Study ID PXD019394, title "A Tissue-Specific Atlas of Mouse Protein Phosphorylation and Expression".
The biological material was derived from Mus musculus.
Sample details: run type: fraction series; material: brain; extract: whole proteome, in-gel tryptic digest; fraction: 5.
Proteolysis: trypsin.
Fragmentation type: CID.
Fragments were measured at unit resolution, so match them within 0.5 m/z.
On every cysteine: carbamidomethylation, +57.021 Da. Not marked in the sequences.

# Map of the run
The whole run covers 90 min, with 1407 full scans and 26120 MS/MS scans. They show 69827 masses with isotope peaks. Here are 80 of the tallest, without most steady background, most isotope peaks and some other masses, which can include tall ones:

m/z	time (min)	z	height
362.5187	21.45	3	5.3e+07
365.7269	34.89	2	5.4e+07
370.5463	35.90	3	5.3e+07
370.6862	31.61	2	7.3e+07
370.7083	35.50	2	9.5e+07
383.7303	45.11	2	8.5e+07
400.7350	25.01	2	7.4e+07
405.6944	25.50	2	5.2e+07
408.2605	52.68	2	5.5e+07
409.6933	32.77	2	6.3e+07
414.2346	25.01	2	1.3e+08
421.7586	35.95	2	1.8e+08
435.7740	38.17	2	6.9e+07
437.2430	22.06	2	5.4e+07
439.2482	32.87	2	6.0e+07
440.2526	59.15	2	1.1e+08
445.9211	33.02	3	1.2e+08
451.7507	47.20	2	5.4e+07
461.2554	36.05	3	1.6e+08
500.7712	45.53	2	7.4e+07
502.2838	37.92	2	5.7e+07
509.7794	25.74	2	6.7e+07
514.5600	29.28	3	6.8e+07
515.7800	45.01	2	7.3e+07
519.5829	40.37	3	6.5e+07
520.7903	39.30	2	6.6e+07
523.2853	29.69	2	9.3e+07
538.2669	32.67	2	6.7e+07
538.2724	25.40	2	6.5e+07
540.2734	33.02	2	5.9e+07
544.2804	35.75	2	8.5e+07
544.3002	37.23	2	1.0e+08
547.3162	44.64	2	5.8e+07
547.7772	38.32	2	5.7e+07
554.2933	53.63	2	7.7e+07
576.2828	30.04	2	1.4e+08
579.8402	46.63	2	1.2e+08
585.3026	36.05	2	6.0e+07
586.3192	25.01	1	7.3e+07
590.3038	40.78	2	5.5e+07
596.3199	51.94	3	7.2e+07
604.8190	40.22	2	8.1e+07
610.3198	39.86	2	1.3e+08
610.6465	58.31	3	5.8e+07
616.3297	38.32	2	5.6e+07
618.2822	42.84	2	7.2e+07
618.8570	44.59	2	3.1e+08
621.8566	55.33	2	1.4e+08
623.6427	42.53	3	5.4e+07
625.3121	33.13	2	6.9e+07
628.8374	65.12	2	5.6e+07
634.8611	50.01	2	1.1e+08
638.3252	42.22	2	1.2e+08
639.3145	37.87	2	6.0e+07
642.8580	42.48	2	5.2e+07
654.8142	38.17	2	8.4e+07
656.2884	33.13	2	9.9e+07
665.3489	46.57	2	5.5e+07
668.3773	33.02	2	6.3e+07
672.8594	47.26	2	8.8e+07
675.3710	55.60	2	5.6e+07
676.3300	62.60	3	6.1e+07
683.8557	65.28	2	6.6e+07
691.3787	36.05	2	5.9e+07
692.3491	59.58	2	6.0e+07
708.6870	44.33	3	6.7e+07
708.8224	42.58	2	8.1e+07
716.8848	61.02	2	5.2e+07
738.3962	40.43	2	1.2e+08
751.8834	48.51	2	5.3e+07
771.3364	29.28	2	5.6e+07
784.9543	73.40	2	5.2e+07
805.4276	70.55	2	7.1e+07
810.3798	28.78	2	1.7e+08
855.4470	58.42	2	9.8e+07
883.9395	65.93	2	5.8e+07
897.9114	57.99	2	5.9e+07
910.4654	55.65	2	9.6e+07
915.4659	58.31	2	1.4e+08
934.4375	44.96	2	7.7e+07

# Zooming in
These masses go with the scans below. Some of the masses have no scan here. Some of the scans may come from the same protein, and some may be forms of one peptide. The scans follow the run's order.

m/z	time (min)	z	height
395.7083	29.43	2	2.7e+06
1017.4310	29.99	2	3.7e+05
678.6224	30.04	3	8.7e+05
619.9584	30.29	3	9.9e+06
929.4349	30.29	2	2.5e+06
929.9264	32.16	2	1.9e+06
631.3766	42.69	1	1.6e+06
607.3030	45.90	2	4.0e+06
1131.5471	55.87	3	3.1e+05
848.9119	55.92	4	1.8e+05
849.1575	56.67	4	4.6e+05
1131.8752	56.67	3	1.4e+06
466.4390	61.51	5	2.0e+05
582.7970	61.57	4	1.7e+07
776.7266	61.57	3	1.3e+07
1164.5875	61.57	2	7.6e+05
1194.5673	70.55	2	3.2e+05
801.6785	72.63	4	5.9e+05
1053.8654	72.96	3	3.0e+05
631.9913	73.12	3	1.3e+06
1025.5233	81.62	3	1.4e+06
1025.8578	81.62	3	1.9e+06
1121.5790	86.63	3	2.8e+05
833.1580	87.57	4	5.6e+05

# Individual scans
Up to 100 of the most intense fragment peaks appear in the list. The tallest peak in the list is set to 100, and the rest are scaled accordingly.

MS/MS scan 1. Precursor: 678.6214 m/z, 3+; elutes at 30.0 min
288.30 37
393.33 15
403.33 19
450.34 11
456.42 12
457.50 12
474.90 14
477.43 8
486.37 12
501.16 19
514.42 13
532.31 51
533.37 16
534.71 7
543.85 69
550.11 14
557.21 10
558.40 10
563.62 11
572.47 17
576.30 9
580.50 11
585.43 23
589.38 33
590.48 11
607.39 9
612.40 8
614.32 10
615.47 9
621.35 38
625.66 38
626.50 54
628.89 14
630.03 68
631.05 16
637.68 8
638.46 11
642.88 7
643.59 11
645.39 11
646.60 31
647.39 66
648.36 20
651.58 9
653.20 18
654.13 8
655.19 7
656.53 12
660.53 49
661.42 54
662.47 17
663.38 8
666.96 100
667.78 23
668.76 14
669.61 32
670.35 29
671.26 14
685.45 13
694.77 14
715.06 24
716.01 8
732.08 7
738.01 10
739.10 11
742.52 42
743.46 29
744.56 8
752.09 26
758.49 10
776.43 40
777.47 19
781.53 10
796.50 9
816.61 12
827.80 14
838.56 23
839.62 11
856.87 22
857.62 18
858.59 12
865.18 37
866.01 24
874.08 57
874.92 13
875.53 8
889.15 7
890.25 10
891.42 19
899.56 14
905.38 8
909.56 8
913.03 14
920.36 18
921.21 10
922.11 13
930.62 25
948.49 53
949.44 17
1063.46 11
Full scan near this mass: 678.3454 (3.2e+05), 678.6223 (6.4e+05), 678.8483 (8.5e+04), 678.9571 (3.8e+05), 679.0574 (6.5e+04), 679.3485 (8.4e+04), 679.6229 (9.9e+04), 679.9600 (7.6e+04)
Peaks accounted for: 288.30: y2 | 403.33: y3 | 532.31: y4 | 647.39: y5 | 776.43: y6 | 891.42: y7 | 948.49: y8 | 1063.46: y9 | 589.38: y10^2 | 646.60: y11^2 | 739.10: y13^2 | 796.50: y14^2 | 558.40: b5 | 742.52: b7 | 486.37: b9^2 | 543.85: b10^2 | 572.47: b11^2 | 630.03: b12^2 | 752.09: b14^2 | 816.61: b15^2 | 874.08: b16^2 | 930.62: b17^2 | 637.68: y11-18^2 | 534.71: b10-18^2 | 533.37: y4+i | 648.36: y5+i | 777.47: y6+i | 949.44: y8+i
What it could be:
#1 KQGEDLADNDGDEDEDIR | 99%

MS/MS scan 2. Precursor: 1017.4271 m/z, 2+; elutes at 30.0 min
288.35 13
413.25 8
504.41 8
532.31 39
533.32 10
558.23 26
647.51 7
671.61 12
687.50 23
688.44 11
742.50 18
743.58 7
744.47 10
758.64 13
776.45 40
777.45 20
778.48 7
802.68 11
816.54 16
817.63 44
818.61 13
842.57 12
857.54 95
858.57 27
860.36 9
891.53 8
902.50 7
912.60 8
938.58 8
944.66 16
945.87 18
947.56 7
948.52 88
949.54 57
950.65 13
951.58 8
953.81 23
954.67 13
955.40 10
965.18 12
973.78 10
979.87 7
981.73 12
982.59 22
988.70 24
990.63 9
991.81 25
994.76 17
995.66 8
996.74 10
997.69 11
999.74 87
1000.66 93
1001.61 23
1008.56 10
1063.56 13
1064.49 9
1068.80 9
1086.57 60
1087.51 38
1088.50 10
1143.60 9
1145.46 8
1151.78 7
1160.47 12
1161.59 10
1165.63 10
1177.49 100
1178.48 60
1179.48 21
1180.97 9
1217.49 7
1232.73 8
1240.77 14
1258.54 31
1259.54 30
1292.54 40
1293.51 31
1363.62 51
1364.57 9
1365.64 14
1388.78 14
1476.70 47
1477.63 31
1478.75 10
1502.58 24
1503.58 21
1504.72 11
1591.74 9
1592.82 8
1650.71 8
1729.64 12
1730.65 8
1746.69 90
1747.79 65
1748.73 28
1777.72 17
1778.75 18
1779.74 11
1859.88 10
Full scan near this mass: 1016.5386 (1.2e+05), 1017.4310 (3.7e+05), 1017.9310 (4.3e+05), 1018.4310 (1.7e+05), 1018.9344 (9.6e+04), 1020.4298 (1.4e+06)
The same neutral mass as scan 1, in a different charge state and at about the same time. Recurring here: scan 1's b15^2, y2, y4, y5, y6, y7, y8 and y9.
Peaks accounted for: 288.35: y2 | 532.31: y4 | 647.51: y5 | 776.45: y6 | 891.53: y7 | 948.52: y8 | 1063.56: y9 | 1177.49: y10 | 1292.54: y11 | 1363.62: y12 | 1476.70: y13 | 1591.74: y14 | 1777.72: y16 | 558.23: b5 | 742.50: b7 | 857.54: b8 | 1086.57: b10 | 1143.60: b11 | 1258.54: b12 | 1502.58: b14 | 816.54: b15^2 | 1746.69: b16 | 1859.88: b17 | 1160.47: y10-17 | 1729.64: b16-17 | 1008.56: p-18^2 | 533.32: y4+i | 743.58: b7+i | 777.45: y6+i | 858.57: b8+i | 949.54: y8+i | 1064.49: y9+i | 1087.51: b10+i | 1161.59: y10-17+i | 1178.48: y10+i | 1259.54: b12+i | 1293.51: y11+i | 1364.57: y12+i | 1477.63: y13+i | 1503.58: b14+i | 1592.82: y14+i | 1730.65: b16-17+i | 1747.79: b16+i | 1778.75: y16+i
What it could be:
#1 KQGEDLADNDGDEDEDIR | 99%

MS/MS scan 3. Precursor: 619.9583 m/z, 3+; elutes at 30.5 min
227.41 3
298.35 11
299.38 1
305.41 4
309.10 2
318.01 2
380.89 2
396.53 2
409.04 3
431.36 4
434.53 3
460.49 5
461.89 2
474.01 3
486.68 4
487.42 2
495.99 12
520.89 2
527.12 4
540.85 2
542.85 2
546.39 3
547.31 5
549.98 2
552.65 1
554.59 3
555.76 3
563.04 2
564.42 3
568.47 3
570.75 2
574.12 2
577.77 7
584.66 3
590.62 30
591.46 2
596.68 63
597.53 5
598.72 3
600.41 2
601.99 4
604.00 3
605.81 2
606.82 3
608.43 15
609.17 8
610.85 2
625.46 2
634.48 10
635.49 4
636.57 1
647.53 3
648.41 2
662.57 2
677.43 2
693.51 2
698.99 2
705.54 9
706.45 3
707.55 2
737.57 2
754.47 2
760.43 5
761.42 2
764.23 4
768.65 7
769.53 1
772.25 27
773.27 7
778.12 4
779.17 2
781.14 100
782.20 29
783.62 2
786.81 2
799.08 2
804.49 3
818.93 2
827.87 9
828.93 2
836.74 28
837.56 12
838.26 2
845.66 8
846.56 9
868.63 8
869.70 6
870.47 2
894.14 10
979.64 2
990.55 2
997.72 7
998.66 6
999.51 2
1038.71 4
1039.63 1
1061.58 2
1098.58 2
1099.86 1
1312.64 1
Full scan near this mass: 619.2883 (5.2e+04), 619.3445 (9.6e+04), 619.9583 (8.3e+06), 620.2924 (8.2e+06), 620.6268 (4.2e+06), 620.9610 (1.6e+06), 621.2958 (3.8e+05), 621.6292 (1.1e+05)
Peaks accounted for: 305.41: y3 | 634.48: y6 | 705.54: y7 | 868.63: y8 | 997.72: y9 | 549.98: y10^2 | 781.14: y14^2 | 845.66: y15^2 | 894.14: y16^2 | 596.68: y16^3 | 298.35: b3 | 760.43: b7 | 431.36: b8^2 | 990.55: b9 | 495.99: b9^2 | 827.87: b15^2 | 979.64: y9-18 | 772.25: y14-18^2 | 836.74: y15-18^2 | 590.62: y16-18^3 | 635.49: y6+i | 706.45: y7+i | 761.42: b7+i | 869.70: y8+i
What it could be:
#1 APEPNNHTEYASIETGK | 99%

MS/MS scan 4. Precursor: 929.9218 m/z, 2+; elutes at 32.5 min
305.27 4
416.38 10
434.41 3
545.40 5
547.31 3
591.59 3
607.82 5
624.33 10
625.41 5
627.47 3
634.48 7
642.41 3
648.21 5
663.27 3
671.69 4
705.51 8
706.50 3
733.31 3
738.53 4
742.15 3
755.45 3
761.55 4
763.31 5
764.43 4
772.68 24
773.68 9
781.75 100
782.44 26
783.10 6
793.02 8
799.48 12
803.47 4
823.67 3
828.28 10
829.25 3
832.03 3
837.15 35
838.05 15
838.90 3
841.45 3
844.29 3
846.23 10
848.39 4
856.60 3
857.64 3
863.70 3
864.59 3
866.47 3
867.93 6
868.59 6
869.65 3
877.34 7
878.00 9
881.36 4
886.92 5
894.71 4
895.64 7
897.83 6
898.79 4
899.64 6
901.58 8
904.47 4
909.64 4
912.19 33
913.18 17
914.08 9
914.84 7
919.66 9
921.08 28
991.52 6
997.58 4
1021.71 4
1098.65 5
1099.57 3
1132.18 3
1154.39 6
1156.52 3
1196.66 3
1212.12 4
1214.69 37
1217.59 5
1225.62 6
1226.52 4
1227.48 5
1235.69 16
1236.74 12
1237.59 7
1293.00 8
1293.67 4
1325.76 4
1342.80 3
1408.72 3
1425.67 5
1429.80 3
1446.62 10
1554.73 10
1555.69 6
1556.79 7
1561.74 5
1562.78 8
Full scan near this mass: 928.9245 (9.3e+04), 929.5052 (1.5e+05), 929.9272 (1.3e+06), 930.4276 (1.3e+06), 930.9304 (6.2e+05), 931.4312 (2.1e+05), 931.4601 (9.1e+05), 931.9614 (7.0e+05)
Compared with scan 3, this peptide measures about 0.98 Da heavier. The peaks in common include that scan's b15^2, y3, y6, y7, y8 and y9.
Peaks accounted for: 305.27: y3 | 434.41: y4 | 547.31: y5 | 634.48: y6 | 705.51: y7 | 868.59: y8 | 997.58: y9 | 1098.65: y10 | 1235.69: y11 | 1561.74: y14 | 781.75: y14^2 | 846.23: y15^2 | 624.33: b6 | 761.55: b7 | 991.52: b9 | 1154.39: b10 | 1225.62: b11 | 1425.67: b13 | 1554.73: b14 | 828.28: b15^2 | 416.38: y4-18 | 1217.59: y11-18 | 1446.62: y13-18 | 772.68: y14-18^2 | 837.15: y15-18^2 | 1408.72: b13-17 | 921.08: p-18^2 | 625.41: b6+i | 706.50: y7+i | 869.65: y8+i | 1099.57: y10+i | 1226.52: b11+i | 1236.74: y11+i | 1555.69: b14+i
What it could be:
#1 APEPNN(deam)HTEYASIETGK | 75%
#2 APEPN(deam)NHTEYASIETGK | 20%
The peaks do not settle the modification site.

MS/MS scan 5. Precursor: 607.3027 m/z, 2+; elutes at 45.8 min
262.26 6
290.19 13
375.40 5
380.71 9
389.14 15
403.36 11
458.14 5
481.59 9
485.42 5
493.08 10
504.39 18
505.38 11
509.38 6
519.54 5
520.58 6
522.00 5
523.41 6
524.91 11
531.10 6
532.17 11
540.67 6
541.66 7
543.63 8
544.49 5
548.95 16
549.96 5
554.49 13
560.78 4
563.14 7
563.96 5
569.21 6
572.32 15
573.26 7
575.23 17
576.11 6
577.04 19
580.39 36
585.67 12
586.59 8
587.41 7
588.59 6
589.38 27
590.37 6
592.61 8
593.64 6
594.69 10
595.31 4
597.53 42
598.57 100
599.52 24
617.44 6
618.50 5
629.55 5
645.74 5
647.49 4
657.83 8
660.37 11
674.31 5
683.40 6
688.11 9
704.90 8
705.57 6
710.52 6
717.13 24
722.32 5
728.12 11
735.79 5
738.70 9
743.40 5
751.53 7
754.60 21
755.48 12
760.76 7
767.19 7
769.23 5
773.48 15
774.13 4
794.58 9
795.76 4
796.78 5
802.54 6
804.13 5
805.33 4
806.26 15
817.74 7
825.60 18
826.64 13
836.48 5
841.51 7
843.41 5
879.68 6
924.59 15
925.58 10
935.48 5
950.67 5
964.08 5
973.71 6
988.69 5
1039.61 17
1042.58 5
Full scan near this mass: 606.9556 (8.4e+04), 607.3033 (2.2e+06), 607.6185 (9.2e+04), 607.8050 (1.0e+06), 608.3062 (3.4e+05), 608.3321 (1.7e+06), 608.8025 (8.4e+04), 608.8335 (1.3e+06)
Peaks accounted for: 403.36: y3 | 504.39: y4 | 617.44: y5 | 754.60: y6 | 825.60: y7 | 389.14: b3 | 597.53: b5 | 710.52: b6 | 1039.61: b9 | 262.26: a2 | 290.19: b2 or y2 | 924.59: b8 or y8 | 598.57: p-18^2 | 755.48: y6+i
What it could be:
#1 CEVAHITLDR | 99%

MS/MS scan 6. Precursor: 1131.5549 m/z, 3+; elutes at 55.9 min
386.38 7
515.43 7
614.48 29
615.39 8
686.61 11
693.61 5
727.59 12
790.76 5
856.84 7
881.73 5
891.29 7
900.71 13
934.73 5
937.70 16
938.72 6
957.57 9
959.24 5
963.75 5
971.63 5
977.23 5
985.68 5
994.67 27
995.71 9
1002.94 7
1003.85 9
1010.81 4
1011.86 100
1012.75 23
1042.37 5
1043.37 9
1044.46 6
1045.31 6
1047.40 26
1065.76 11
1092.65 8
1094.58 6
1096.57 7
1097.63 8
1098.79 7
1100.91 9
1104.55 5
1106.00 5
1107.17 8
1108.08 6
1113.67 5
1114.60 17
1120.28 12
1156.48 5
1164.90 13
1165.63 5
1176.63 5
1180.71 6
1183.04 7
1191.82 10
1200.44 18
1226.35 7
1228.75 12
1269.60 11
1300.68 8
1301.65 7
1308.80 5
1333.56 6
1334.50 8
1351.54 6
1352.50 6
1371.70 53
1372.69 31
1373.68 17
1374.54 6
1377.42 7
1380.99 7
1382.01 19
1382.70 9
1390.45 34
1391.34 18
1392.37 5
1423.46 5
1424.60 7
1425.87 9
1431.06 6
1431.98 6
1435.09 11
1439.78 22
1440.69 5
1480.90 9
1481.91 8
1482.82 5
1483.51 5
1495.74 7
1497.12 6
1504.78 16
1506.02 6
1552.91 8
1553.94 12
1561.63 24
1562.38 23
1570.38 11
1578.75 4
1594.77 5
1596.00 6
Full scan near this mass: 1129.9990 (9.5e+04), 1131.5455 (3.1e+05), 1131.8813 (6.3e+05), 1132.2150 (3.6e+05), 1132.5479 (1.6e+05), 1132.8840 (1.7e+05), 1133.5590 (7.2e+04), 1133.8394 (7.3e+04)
Peaks accounted for: 386.38: y3 | 515.43: y4 | 614.48: y5 | 727.59: y6 | 937.70: y8 | 994.67: y9 | 1065.76: y10 | 1180.71: y11 | 1308.80: y12 | 1480.90: y14 | 934.73: y17^2 | 1011.86: y19^2 | 1047.40: y20^2 | 1435.09: y27^2 | 1570.38: y30^2 | 693.61: b7 | 1300.68: b12 | 1371.70: b13 | 686.61: b13^2 | 985.68: b19^2 | 1043.37: b20^2 | 1107.17: b21^2 | 1164.90: b22^2 | 1200.44: b23^2 | 1228.75: b24^2 | 1390.45: b27^2 | 1439.78: b28^2 | 1425.87: y27-18^2 | 1561.63: b30^2 or y30-18^2 | 615.39: y5+i | 938.72: y8+i | 995.71: y9+i | 1301.65: b12+i | 1372.69: b13+i | 1481.91: y14+i
What it could be:
#1 RPAISPAYSNENAPGSWNGDQDAGPLLVENPR | 90%

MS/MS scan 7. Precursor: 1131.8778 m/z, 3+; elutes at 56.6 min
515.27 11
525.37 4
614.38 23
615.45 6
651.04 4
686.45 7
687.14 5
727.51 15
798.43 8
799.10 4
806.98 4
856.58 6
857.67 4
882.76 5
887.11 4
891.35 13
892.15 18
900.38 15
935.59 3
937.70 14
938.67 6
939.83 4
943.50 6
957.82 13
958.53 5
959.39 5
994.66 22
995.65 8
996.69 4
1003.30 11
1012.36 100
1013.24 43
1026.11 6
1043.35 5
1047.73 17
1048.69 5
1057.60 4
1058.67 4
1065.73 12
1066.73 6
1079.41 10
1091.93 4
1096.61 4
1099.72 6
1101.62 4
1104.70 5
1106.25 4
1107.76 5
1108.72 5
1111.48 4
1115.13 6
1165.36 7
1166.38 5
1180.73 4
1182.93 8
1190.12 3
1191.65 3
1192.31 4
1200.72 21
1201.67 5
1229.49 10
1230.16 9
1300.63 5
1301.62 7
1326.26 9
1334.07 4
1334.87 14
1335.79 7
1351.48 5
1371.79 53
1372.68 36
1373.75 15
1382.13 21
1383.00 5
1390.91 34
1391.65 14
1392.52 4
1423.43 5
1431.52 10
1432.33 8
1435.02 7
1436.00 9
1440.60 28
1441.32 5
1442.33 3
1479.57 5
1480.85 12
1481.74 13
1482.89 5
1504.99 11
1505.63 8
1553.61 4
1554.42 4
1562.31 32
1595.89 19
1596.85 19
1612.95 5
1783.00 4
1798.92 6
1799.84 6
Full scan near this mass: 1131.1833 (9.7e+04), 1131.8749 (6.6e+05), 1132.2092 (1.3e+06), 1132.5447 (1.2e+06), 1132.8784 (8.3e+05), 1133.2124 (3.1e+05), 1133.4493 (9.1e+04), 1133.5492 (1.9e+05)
Against scan 6, this peptide measures about 0.97 Da heavier. The peaks in common include scan 6's y4, y5, y6, y8, y9, y10, y11 and y14.
Peaks accounted for: 515.27: y4 | 614.38: y5 | 727.51: y6 | 937.70: y8 | 994.66: y9 | 1065.73: y10 | 1180.73: y11 | 1480.85: y14 | 1595.89: y15 | 1012.36: y19^2 | 1104.70: y21^2 | 525.37: b5 | 856.58: b8 | 943.50: b9 | 1057.60: b10 | 1300.63: b12 | 1371.79: b13 | 686.45: b13^2 | 1612.95: b16 | 806.98: b16^2 | 1798.92: b17 | 900.38: b17^2 | 957.82: b18^2 | 1107.76: b21^2 | 1200.72: b23^2 | 1229.49: b24^2 | 1390.91: b27^2 | 1440.60: b28^2 | 1504.99: b29^2 | 1003.30: y19-18^2 | 1431.52: b28-18^2 | 1047.73: y20^2 or y10-18 | 615.45: y5+i | 857.67: b8+i | 938.67: y8+i | 995.65: y9+i | 1066.73: y10+i | 1372.68: b13+i | 1481.74: y14+i | 1596.85: y15+i | 1799.84: b17+i
What it could be:
#1 RPAISPAYSNENAPGSWN(deam)GDQDAGPLLVENPR | 90%

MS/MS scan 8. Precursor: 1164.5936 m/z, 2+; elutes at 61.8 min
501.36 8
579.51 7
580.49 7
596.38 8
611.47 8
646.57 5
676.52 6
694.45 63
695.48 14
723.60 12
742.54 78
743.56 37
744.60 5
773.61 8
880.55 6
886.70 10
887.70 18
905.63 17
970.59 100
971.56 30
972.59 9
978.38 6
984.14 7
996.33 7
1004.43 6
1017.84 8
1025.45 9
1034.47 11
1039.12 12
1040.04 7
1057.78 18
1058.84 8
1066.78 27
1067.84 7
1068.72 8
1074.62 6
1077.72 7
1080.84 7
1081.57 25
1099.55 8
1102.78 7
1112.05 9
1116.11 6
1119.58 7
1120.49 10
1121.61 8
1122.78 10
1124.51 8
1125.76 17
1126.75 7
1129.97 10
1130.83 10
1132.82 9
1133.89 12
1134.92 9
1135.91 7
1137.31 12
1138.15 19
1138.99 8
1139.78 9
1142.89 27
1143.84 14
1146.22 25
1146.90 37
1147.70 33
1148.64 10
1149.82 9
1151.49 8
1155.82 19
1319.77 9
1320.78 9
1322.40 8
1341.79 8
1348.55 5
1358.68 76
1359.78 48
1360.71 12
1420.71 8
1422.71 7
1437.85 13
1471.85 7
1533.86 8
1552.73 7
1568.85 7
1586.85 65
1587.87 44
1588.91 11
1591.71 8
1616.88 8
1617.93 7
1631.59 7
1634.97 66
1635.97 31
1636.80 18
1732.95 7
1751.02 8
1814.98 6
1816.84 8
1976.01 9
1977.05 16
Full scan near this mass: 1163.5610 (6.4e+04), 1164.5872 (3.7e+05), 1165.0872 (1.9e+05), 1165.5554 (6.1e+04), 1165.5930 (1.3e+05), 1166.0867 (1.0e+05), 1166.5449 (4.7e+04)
Peaks accounted for: 611.47: y5 | 742.54: y6 | 970.59: y8 | 1319.77: y11 | 1420.71: y12 | 1533.86: y13 | 1634.97: y14 | 1976.01: y17 | 1066.78: y18^2 | 579.51: b5 | 694.45: b6 | 1358.68: b12 | 1471.85: b13 | 1586.85: b14 | 1816.84: b16 | 1616.88: y14-18 | 1732.95: y15-17 | 1057.78: y18-18^2 | 676.52: b6-18 | 1341.79: b12-17 | 1568.85: b14-18 | 880.55: a8 | 1155.82: p-18^2 | 695.48: b6+i | 743.56: y6+i | 971.56: y8+i | 1320.78: y11+i | 1359.78: b12+i | 1587.87: b14+i | 1635.97: y14+i
What it could be:
#1 VPRPEDTLTYADLDMVHLSR | 90%

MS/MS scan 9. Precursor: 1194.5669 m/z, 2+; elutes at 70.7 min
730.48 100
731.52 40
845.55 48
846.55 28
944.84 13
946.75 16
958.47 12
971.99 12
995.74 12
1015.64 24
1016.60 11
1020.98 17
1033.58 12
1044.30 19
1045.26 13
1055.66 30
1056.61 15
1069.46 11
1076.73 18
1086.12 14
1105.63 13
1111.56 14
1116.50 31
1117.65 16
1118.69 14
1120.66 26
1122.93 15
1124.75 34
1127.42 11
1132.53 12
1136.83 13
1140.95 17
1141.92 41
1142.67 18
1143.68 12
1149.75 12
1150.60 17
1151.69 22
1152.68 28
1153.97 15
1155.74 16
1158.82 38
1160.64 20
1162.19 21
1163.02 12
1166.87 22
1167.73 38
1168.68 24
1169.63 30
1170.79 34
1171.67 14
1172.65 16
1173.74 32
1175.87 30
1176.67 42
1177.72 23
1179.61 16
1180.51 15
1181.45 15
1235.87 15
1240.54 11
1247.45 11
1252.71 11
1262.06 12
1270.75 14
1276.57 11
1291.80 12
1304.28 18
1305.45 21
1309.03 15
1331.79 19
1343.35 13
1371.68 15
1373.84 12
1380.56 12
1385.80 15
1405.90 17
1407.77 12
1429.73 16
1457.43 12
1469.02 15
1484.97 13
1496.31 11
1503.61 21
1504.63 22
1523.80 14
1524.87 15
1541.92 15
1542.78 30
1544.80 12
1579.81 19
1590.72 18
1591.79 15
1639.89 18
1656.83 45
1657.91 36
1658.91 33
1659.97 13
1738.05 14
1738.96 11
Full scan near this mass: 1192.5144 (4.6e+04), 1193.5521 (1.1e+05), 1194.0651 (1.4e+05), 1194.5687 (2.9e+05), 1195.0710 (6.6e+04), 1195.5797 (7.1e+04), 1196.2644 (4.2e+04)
Peaks accounted for: 730.48: y6 | 845.55: y7 | 958.47: y8 | 1015.64: y9 | 1116.50: y10 | 1331.79: y12 | 1055.66: b9 | 1270.75: b11 | 1371.68: b12 | 1541.92: b14 | 1656.83: b15 | 1429.73: y13-17 | 1252.71: b11-18 | 1523.80: b14-18 | 731.52: y6+i | 846.55: y7+i | 1016.60: y9+i | 1056.61: b9+i | 1117.65: y10+i | 1657.91: b15+i
What it could be:
#1 LWVSYFSGDSQTGLDPDLETR via the M+2 peak | 99%

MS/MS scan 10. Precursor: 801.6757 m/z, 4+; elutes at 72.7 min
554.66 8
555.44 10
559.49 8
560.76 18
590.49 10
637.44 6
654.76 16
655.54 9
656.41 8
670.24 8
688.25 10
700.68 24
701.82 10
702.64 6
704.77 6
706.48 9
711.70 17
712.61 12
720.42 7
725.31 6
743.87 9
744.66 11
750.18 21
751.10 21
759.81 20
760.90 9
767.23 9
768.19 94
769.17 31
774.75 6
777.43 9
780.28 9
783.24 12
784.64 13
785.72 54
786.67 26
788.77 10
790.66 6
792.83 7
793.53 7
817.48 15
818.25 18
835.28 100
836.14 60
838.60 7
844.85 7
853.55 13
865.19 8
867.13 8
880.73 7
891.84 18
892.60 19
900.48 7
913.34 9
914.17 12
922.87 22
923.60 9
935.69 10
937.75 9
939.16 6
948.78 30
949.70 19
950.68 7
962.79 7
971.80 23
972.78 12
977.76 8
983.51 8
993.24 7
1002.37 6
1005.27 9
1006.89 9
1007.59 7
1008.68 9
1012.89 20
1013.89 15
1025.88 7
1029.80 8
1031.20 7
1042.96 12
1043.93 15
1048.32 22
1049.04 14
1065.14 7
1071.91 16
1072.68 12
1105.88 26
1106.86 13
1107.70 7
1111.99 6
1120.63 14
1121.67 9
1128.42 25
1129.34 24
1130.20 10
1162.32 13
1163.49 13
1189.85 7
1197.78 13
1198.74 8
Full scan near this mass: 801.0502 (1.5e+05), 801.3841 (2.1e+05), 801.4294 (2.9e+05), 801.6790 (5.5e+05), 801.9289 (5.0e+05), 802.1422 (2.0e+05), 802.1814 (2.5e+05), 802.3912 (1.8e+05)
Peaks accounted for: 983.51: y9 | 785.72: y15^2 | 835.28: y16^2 | 948.78: y18^2 | 590.49: b11^2 | 768.19: b14^2 | 817.48: b15^2
What it could be:
#1 KKPEQVVALDAQNIVAVACGEAHTLALN(deam)DK | 65%
#2 KKPEQVVALDAQN(deam)IVAVACGEAHTLALNDK | 10%
#3 KKPEQVVALDAQ(deam)NIVAVACGEAHTLALNDK | 10%
#4 KKPEQVVALDAQNIVAVACGEAHTLALNDK via the M+1 peak | 5%

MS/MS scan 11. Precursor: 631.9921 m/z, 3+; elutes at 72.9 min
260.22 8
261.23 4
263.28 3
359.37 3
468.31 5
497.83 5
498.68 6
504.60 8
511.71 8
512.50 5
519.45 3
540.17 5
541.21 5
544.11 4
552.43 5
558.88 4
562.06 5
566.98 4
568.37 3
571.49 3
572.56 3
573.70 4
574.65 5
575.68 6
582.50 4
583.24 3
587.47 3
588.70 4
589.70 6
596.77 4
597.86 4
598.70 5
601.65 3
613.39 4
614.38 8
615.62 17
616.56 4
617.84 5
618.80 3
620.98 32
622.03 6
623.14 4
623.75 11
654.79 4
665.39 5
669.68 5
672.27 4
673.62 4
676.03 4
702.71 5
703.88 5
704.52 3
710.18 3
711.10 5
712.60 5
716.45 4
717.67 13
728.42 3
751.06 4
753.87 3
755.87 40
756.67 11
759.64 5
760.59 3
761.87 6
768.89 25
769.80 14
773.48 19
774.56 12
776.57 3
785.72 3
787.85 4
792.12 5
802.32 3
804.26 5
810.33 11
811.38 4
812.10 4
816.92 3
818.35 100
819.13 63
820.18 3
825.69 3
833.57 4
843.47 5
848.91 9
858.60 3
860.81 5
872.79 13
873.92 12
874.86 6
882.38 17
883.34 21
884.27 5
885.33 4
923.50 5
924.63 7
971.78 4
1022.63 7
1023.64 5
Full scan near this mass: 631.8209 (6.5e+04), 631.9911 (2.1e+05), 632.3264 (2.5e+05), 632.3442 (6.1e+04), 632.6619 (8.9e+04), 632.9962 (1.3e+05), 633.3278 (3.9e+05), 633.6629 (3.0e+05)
Peaks accounted for: nothing assigned
What it could be: not identified

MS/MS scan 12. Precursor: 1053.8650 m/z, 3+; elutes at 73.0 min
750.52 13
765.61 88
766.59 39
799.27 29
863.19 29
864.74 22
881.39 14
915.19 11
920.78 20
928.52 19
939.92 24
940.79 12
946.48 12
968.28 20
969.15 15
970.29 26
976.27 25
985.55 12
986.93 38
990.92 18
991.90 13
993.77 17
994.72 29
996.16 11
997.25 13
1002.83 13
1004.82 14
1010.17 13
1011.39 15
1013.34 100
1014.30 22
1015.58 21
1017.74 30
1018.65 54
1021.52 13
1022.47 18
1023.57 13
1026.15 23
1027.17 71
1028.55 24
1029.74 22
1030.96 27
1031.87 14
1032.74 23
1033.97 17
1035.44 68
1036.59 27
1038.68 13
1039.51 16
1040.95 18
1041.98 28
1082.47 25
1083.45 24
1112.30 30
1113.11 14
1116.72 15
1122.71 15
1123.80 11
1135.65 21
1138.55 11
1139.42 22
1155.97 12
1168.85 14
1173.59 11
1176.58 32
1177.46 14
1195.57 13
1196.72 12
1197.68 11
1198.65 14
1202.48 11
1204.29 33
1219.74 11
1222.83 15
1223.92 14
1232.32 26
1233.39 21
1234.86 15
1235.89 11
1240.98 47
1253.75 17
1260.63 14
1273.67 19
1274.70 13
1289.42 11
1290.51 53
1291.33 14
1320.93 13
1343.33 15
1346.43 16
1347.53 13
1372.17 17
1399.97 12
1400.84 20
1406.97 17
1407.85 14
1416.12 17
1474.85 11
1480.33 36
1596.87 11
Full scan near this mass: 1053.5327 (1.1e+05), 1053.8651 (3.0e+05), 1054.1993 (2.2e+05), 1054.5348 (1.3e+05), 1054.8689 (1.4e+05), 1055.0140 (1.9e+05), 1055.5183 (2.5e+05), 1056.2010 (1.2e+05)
Peaks accounted for: 765.61: y7 | 1122.71: y10 | 1253.75: y11 | 1400.84: y12 | 1596.87: y14 | 863.19: y15^2 | 920.78: y16^2 | 1013.34: y18^2 | 1240.98: y22^2 | 1290.51: y23^2 | 1372.17: y24^2 | 1480.33: y26^2 | 1035.44: b9 | 1173.59: b11-18 | 766.59: y7+i | 1036.59: b9+i | 1123.80: y10+i
What it could be:
#1 TVESYVQEVVGQ(deam)DKPVFMEEVPLAHTAR | 40%
#2 TVESYVQEVVGQDKPVFMEEVPLAHTAR via the M+1 peak | 30%
#3 TVESYVQ(deam)EVVGQDKPVFMEEVPLAHTAR | 25%

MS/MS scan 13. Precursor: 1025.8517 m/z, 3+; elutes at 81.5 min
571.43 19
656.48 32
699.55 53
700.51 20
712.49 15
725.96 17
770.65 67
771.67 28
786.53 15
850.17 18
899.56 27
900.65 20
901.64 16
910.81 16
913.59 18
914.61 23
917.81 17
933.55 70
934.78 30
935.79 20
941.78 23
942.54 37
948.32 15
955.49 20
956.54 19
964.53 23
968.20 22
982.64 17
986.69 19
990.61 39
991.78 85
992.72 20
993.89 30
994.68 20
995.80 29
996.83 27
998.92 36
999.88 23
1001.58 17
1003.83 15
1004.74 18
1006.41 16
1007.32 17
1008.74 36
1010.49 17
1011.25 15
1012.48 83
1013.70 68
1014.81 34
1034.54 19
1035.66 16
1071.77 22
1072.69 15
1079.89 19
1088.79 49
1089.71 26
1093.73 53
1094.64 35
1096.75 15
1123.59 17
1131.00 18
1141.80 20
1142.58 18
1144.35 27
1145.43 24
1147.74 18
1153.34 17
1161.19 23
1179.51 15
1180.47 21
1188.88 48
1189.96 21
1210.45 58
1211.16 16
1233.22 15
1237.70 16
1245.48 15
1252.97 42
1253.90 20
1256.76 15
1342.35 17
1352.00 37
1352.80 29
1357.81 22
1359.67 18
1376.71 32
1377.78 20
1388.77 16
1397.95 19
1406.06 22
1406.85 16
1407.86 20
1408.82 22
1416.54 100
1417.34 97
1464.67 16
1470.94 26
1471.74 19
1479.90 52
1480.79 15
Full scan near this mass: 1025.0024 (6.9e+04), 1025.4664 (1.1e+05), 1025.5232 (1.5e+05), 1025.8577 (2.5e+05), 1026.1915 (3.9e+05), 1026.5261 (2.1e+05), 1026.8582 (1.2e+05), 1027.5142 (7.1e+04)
Peaks accounted for: 699.55: y6 | 770.65: y7 | 933.55: y8 | 1034.54: y9 | 1147.74: y10 | 1376.71: y12 | 910.81: y16^2 | 968.20: y17^2 | 1252.97: y22^2 | 571.43: b5 | 786.53: b7 | 899.56: b8 | 1141.80: b10 | 1256.76: b11 | 1357.81: b12 | 1012.48: b9 or b18-18^2 | 1188.88: y21^2 or b21^2 | 700.51: y6+i | 771.67: y7+i | 900.65: b8+i | 1377.78: y12+i
What it could be:
#1 EITQVQSLIQ(deam)DTNDINDITYADLNLPK | 40%
#2 EITQVQSLIQDTN(deam)DINDITYADLNLPK | 25%
#3 EITQVQSLIQDTNDIN(deam)DITYADLNLPK | 10%
#4 EITQVQSLIQDTNDINDITYADLNLPK via the M+1 peak | 5%

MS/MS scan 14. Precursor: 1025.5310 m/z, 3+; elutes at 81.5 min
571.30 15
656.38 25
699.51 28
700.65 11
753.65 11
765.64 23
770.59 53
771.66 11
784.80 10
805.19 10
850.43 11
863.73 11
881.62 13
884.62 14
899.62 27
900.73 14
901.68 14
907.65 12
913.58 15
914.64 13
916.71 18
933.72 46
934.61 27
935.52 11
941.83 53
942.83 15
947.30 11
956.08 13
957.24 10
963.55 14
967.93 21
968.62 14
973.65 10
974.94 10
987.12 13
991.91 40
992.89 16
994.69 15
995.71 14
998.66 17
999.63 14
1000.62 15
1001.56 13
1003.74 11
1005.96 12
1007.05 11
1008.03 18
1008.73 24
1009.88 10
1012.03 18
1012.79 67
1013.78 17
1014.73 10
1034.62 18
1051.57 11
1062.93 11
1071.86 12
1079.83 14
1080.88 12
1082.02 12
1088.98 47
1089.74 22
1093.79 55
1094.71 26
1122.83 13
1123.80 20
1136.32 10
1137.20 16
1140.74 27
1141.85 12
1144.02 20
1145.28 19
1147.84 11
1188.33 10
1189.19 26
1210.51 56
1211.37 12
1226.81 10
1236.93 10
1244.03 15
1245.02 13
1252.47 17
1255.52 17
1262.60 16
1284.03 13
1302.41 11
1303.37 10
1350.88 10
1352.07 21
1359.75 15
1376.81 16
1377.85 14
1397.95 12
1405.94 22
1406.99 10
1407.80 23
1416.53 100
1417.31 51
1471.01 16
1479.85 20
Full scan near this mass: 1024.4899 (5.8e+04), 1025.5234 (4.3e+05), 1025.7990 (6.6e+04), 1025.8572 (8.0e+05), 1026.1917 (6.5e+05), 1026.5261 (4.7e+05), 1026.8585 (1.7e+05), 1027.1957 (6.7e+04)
Peaks accounted for: 770.59: y7 | 933.72: y8 | 1034.62: y9 | 1147.84: y10 | 1376.81: y12 | 1088.98: y19^2 | 1145.28: y20^2 | 1302.41: y23^2 | 899.62: b8 | 1012.79: b9 | 1140.74: b10 | 1071.86: b19^2 | 1416.53: b25^2 | 881.62: b8-18 | 994.69: b9-18 | 699.51: y6 or b6 | 1359.75: b24^2 or y12-17 | 771.66: y7+i | 900.73: b8+i | 934.61: y8+i | 1013.78: b9+i | 1141.85: b10+i | 1377.85: y12+i
What it could be:
#1 EITQVQSLIQDTNDINDITYADLNLPK | 90%

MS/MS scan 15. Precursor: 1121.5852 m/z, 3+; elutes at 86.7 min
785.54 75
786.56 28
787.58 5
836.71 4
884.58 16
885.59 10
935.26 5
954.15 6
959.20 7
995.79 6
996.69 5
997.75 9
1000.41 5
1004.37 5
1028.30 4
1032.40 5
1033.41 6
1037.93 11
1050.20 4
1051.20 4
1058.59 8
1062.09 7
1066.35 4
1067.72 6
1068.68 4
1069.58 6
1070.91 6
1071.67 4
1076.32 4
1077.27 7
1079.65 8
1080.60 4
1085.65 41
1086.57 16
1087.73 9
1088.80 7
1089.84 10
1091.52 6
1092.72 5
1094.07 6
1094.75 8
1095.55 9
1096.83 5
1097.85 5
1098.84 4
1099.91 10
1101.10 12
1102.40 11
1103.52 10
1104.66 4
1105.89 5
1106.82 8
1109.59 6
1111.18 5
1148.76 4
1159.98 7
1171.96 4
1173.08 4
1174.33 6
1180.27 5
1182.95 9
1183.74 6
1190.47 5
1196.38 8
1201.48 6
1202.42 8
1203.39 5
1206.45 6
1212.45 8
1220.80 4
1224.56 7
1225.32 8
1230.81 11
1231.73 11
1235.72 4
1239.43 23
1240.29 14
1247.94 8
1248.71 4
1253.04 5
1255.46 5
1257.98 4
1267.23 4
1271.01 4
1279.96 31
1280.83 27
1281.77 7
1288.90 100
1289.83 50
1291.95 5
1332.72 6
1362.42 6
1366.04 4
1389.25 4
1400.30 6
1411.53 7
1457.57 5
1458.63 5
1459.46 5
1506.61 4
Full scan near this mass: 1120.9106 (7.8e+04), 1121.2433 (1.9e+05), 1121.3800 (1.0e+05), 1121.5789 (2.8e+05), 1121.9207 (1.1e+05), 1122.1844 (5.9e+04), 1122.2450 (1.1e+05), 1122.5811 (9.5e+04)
Peaks accounted for: 785.54: y7 | 884.58: y8 | 997.75: y9 | 1212.45: y21^2 | 1067.72: b10 | 1101.10: b20^2 | 1182.95: b21^2 | 1239.43: b22^2 | 1288.90: b23^2 | 1279.96: b23-18^2 | 786.56: y7+i | 885.59: y8+i | 1068.68: b10+i
What it could be:
#1 RLMVVGNAPESIQFVLDEDSYLVPELDGVR via the M+2 peak | 30%

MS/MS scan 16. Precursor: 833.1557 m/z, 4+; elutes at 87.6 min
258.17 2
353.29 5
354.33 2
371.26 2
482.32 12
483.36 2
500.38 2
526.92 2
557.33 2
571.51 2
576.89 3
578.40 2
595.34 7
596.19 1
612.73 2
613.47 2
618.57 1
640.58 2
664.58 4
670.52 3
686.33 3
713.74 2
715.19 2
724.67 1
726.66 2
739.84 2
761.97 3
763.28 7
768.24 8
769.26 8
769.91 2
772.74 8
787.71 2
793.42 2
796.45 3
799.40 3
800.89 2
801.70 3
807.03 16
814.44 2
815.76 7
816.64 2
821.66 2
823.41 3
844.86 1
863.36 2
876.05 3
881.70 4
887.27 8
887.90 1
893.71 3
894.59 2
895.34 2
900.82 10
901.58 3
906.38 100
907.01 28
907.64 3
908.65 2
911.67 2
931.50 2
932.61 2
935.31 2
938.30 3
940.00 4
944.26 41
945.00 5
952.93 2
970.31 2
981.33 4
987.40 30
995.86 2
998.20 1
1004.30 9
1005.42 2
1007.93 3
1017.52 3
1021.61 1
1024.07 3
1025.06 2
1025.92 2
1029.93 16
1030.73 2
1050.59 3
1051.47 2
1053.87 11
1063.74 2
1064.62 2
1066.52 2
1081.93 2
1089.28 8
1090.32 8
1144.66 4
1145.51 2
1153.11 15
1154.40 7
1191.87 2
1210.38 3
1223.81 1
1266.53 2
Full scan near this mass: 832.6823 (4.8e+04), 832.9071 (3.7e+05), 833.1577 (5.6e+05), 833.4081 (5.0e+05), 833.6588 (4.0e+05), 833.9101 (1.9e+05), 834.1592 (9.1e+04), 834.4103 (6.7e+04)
Peaks accounted for: 796.45: y14^2 | 1004.30: y17^2 | 1053.87: y18^2 | 807.03: y21^3 | 906.38: y24^3 | 944.26: y25^3 | 987.40: y26^3 | 1029.93: y27^3 | 500.38: b4 | 670.52: b6 | 911.67: b8 | 1090.32: b20^2 | 482.32: b4-18 | 900.82: y24-18^3 or y24-17^3 | 483.36: b4-18+i
What it could be:
#1 EIQELGQLIQAVQQCIEAAGHEHQ(deam)PDMQK | 35%
#2 EIQELGQLIQAVQQCIEAAGHEHQPDMQ(deam)K | 20%
#3 EIQELGQLIQAVQ(deam)QCIEAAGHEHQPDMQK | 15%
#4 EIQELGQLIQAVQQCIEAAGHEHQPDMQK via the M+1 peak | 5%

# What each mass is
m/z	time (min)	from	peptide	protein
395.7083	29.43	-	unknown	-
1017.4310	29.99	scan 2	KQGEDLADNDGDEDEDIR	Nlgn3
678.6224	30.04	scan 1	KQGEDLADNDGDEDEDIR	Nlgn3
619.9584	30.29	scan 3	APEPNNHTEYASIETGK	Sirpa
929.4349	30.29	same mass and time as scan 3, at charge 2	APEPNNHTEYASIETGK	Sirpa
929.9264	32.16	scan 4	APEPNN(deam)HTEYASIETGK (site uncertain)	Sirpa
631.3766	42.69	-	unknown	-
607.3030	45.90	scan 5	CEVAHITLDR	Sirpa
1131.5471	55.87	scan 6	RPAISPAYSNENAPGSWNGDQDAGPLLVENPR	Nlgn3
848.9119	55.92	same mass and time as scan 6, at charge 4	RPAISPAYSNENAPGSWNGDQDAGPLLVENPR	Nlgn3
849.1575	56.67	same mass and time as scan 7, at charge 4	RPAISPAYSNENAPGSWN(deam)GDQDAGPLLVENPR	Nlgn3
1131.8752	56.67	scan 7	RPAISPAYSNENAPGSWN(deam)GDQDAGPLLVENPR	Nlgn3
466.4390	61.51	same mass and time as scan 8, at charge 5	VPRPEDTLTYADLDMVHLSR	Sirpa
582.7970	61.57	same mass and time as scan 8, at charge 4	VPRPEDTLTYADLDMVHLSR	Sirpa
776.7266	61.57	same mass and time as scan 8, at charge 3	VPRPEDTLTYADLDMVHLSR	Sirpa
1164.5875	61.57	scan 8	VPRPEDTLTYADLDMVHLSR	Sirpa
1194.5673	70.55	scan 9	LWVSYFSGDSQTGLDPDLETR via the M+2 peak	Aars2
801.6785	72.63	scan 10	KKPEQVVALDAQNIVAVACGEAHTLALN(deam)DK (modification uncertain)	Herc4
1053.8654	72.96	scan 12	TVESYVQEVVGQ(deam)DKPVFMEEVPLAHTAR (modification uncertain)	Aars2
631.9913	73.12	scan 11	unknown	-
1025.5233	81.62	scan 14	EITQVQSLIQDTNDINDITYADLNLPK	Sirpa
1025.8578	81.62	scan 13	EITQVQSLIQ(deam)DTNDINDITYADLNLPK (modification uncertain)	Sirpa
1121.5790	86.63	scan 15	RLMVVGNAPESIQFVLDEDSYLVPELDGVR via the M+2 peak (only a guess)	Vps16, if the peptide is right
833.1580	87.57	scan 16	EIQELGQLIQAVQQCIEAAGHEHQ(deam)PDMQK (only a guess)	Vps16, if the peptide is right

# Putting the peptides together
- Scans 1, 2, 6 and 7: 2 peptides of Neuroligin-3 (Nlgn3, Q8BYM5). These scans cover residues 155-172 and 648-679 of its 825 residues.
- Scans 3, 4, 5, 8, 13 and 14: 4 peptides of Tyrosine-protein phosphatase non-receptor type substrate 1 (Sirpa, P97797). These scans cover residues 229-238, 421-447 and 455-491 of its 513 residues.
- Scans 9 and 12: 2 peptides of Alanine--tRNA ligase, mitochondrial (Aars2, Q14CH7). These scans cover residues 162-182 and 674-701 of its 980 residues.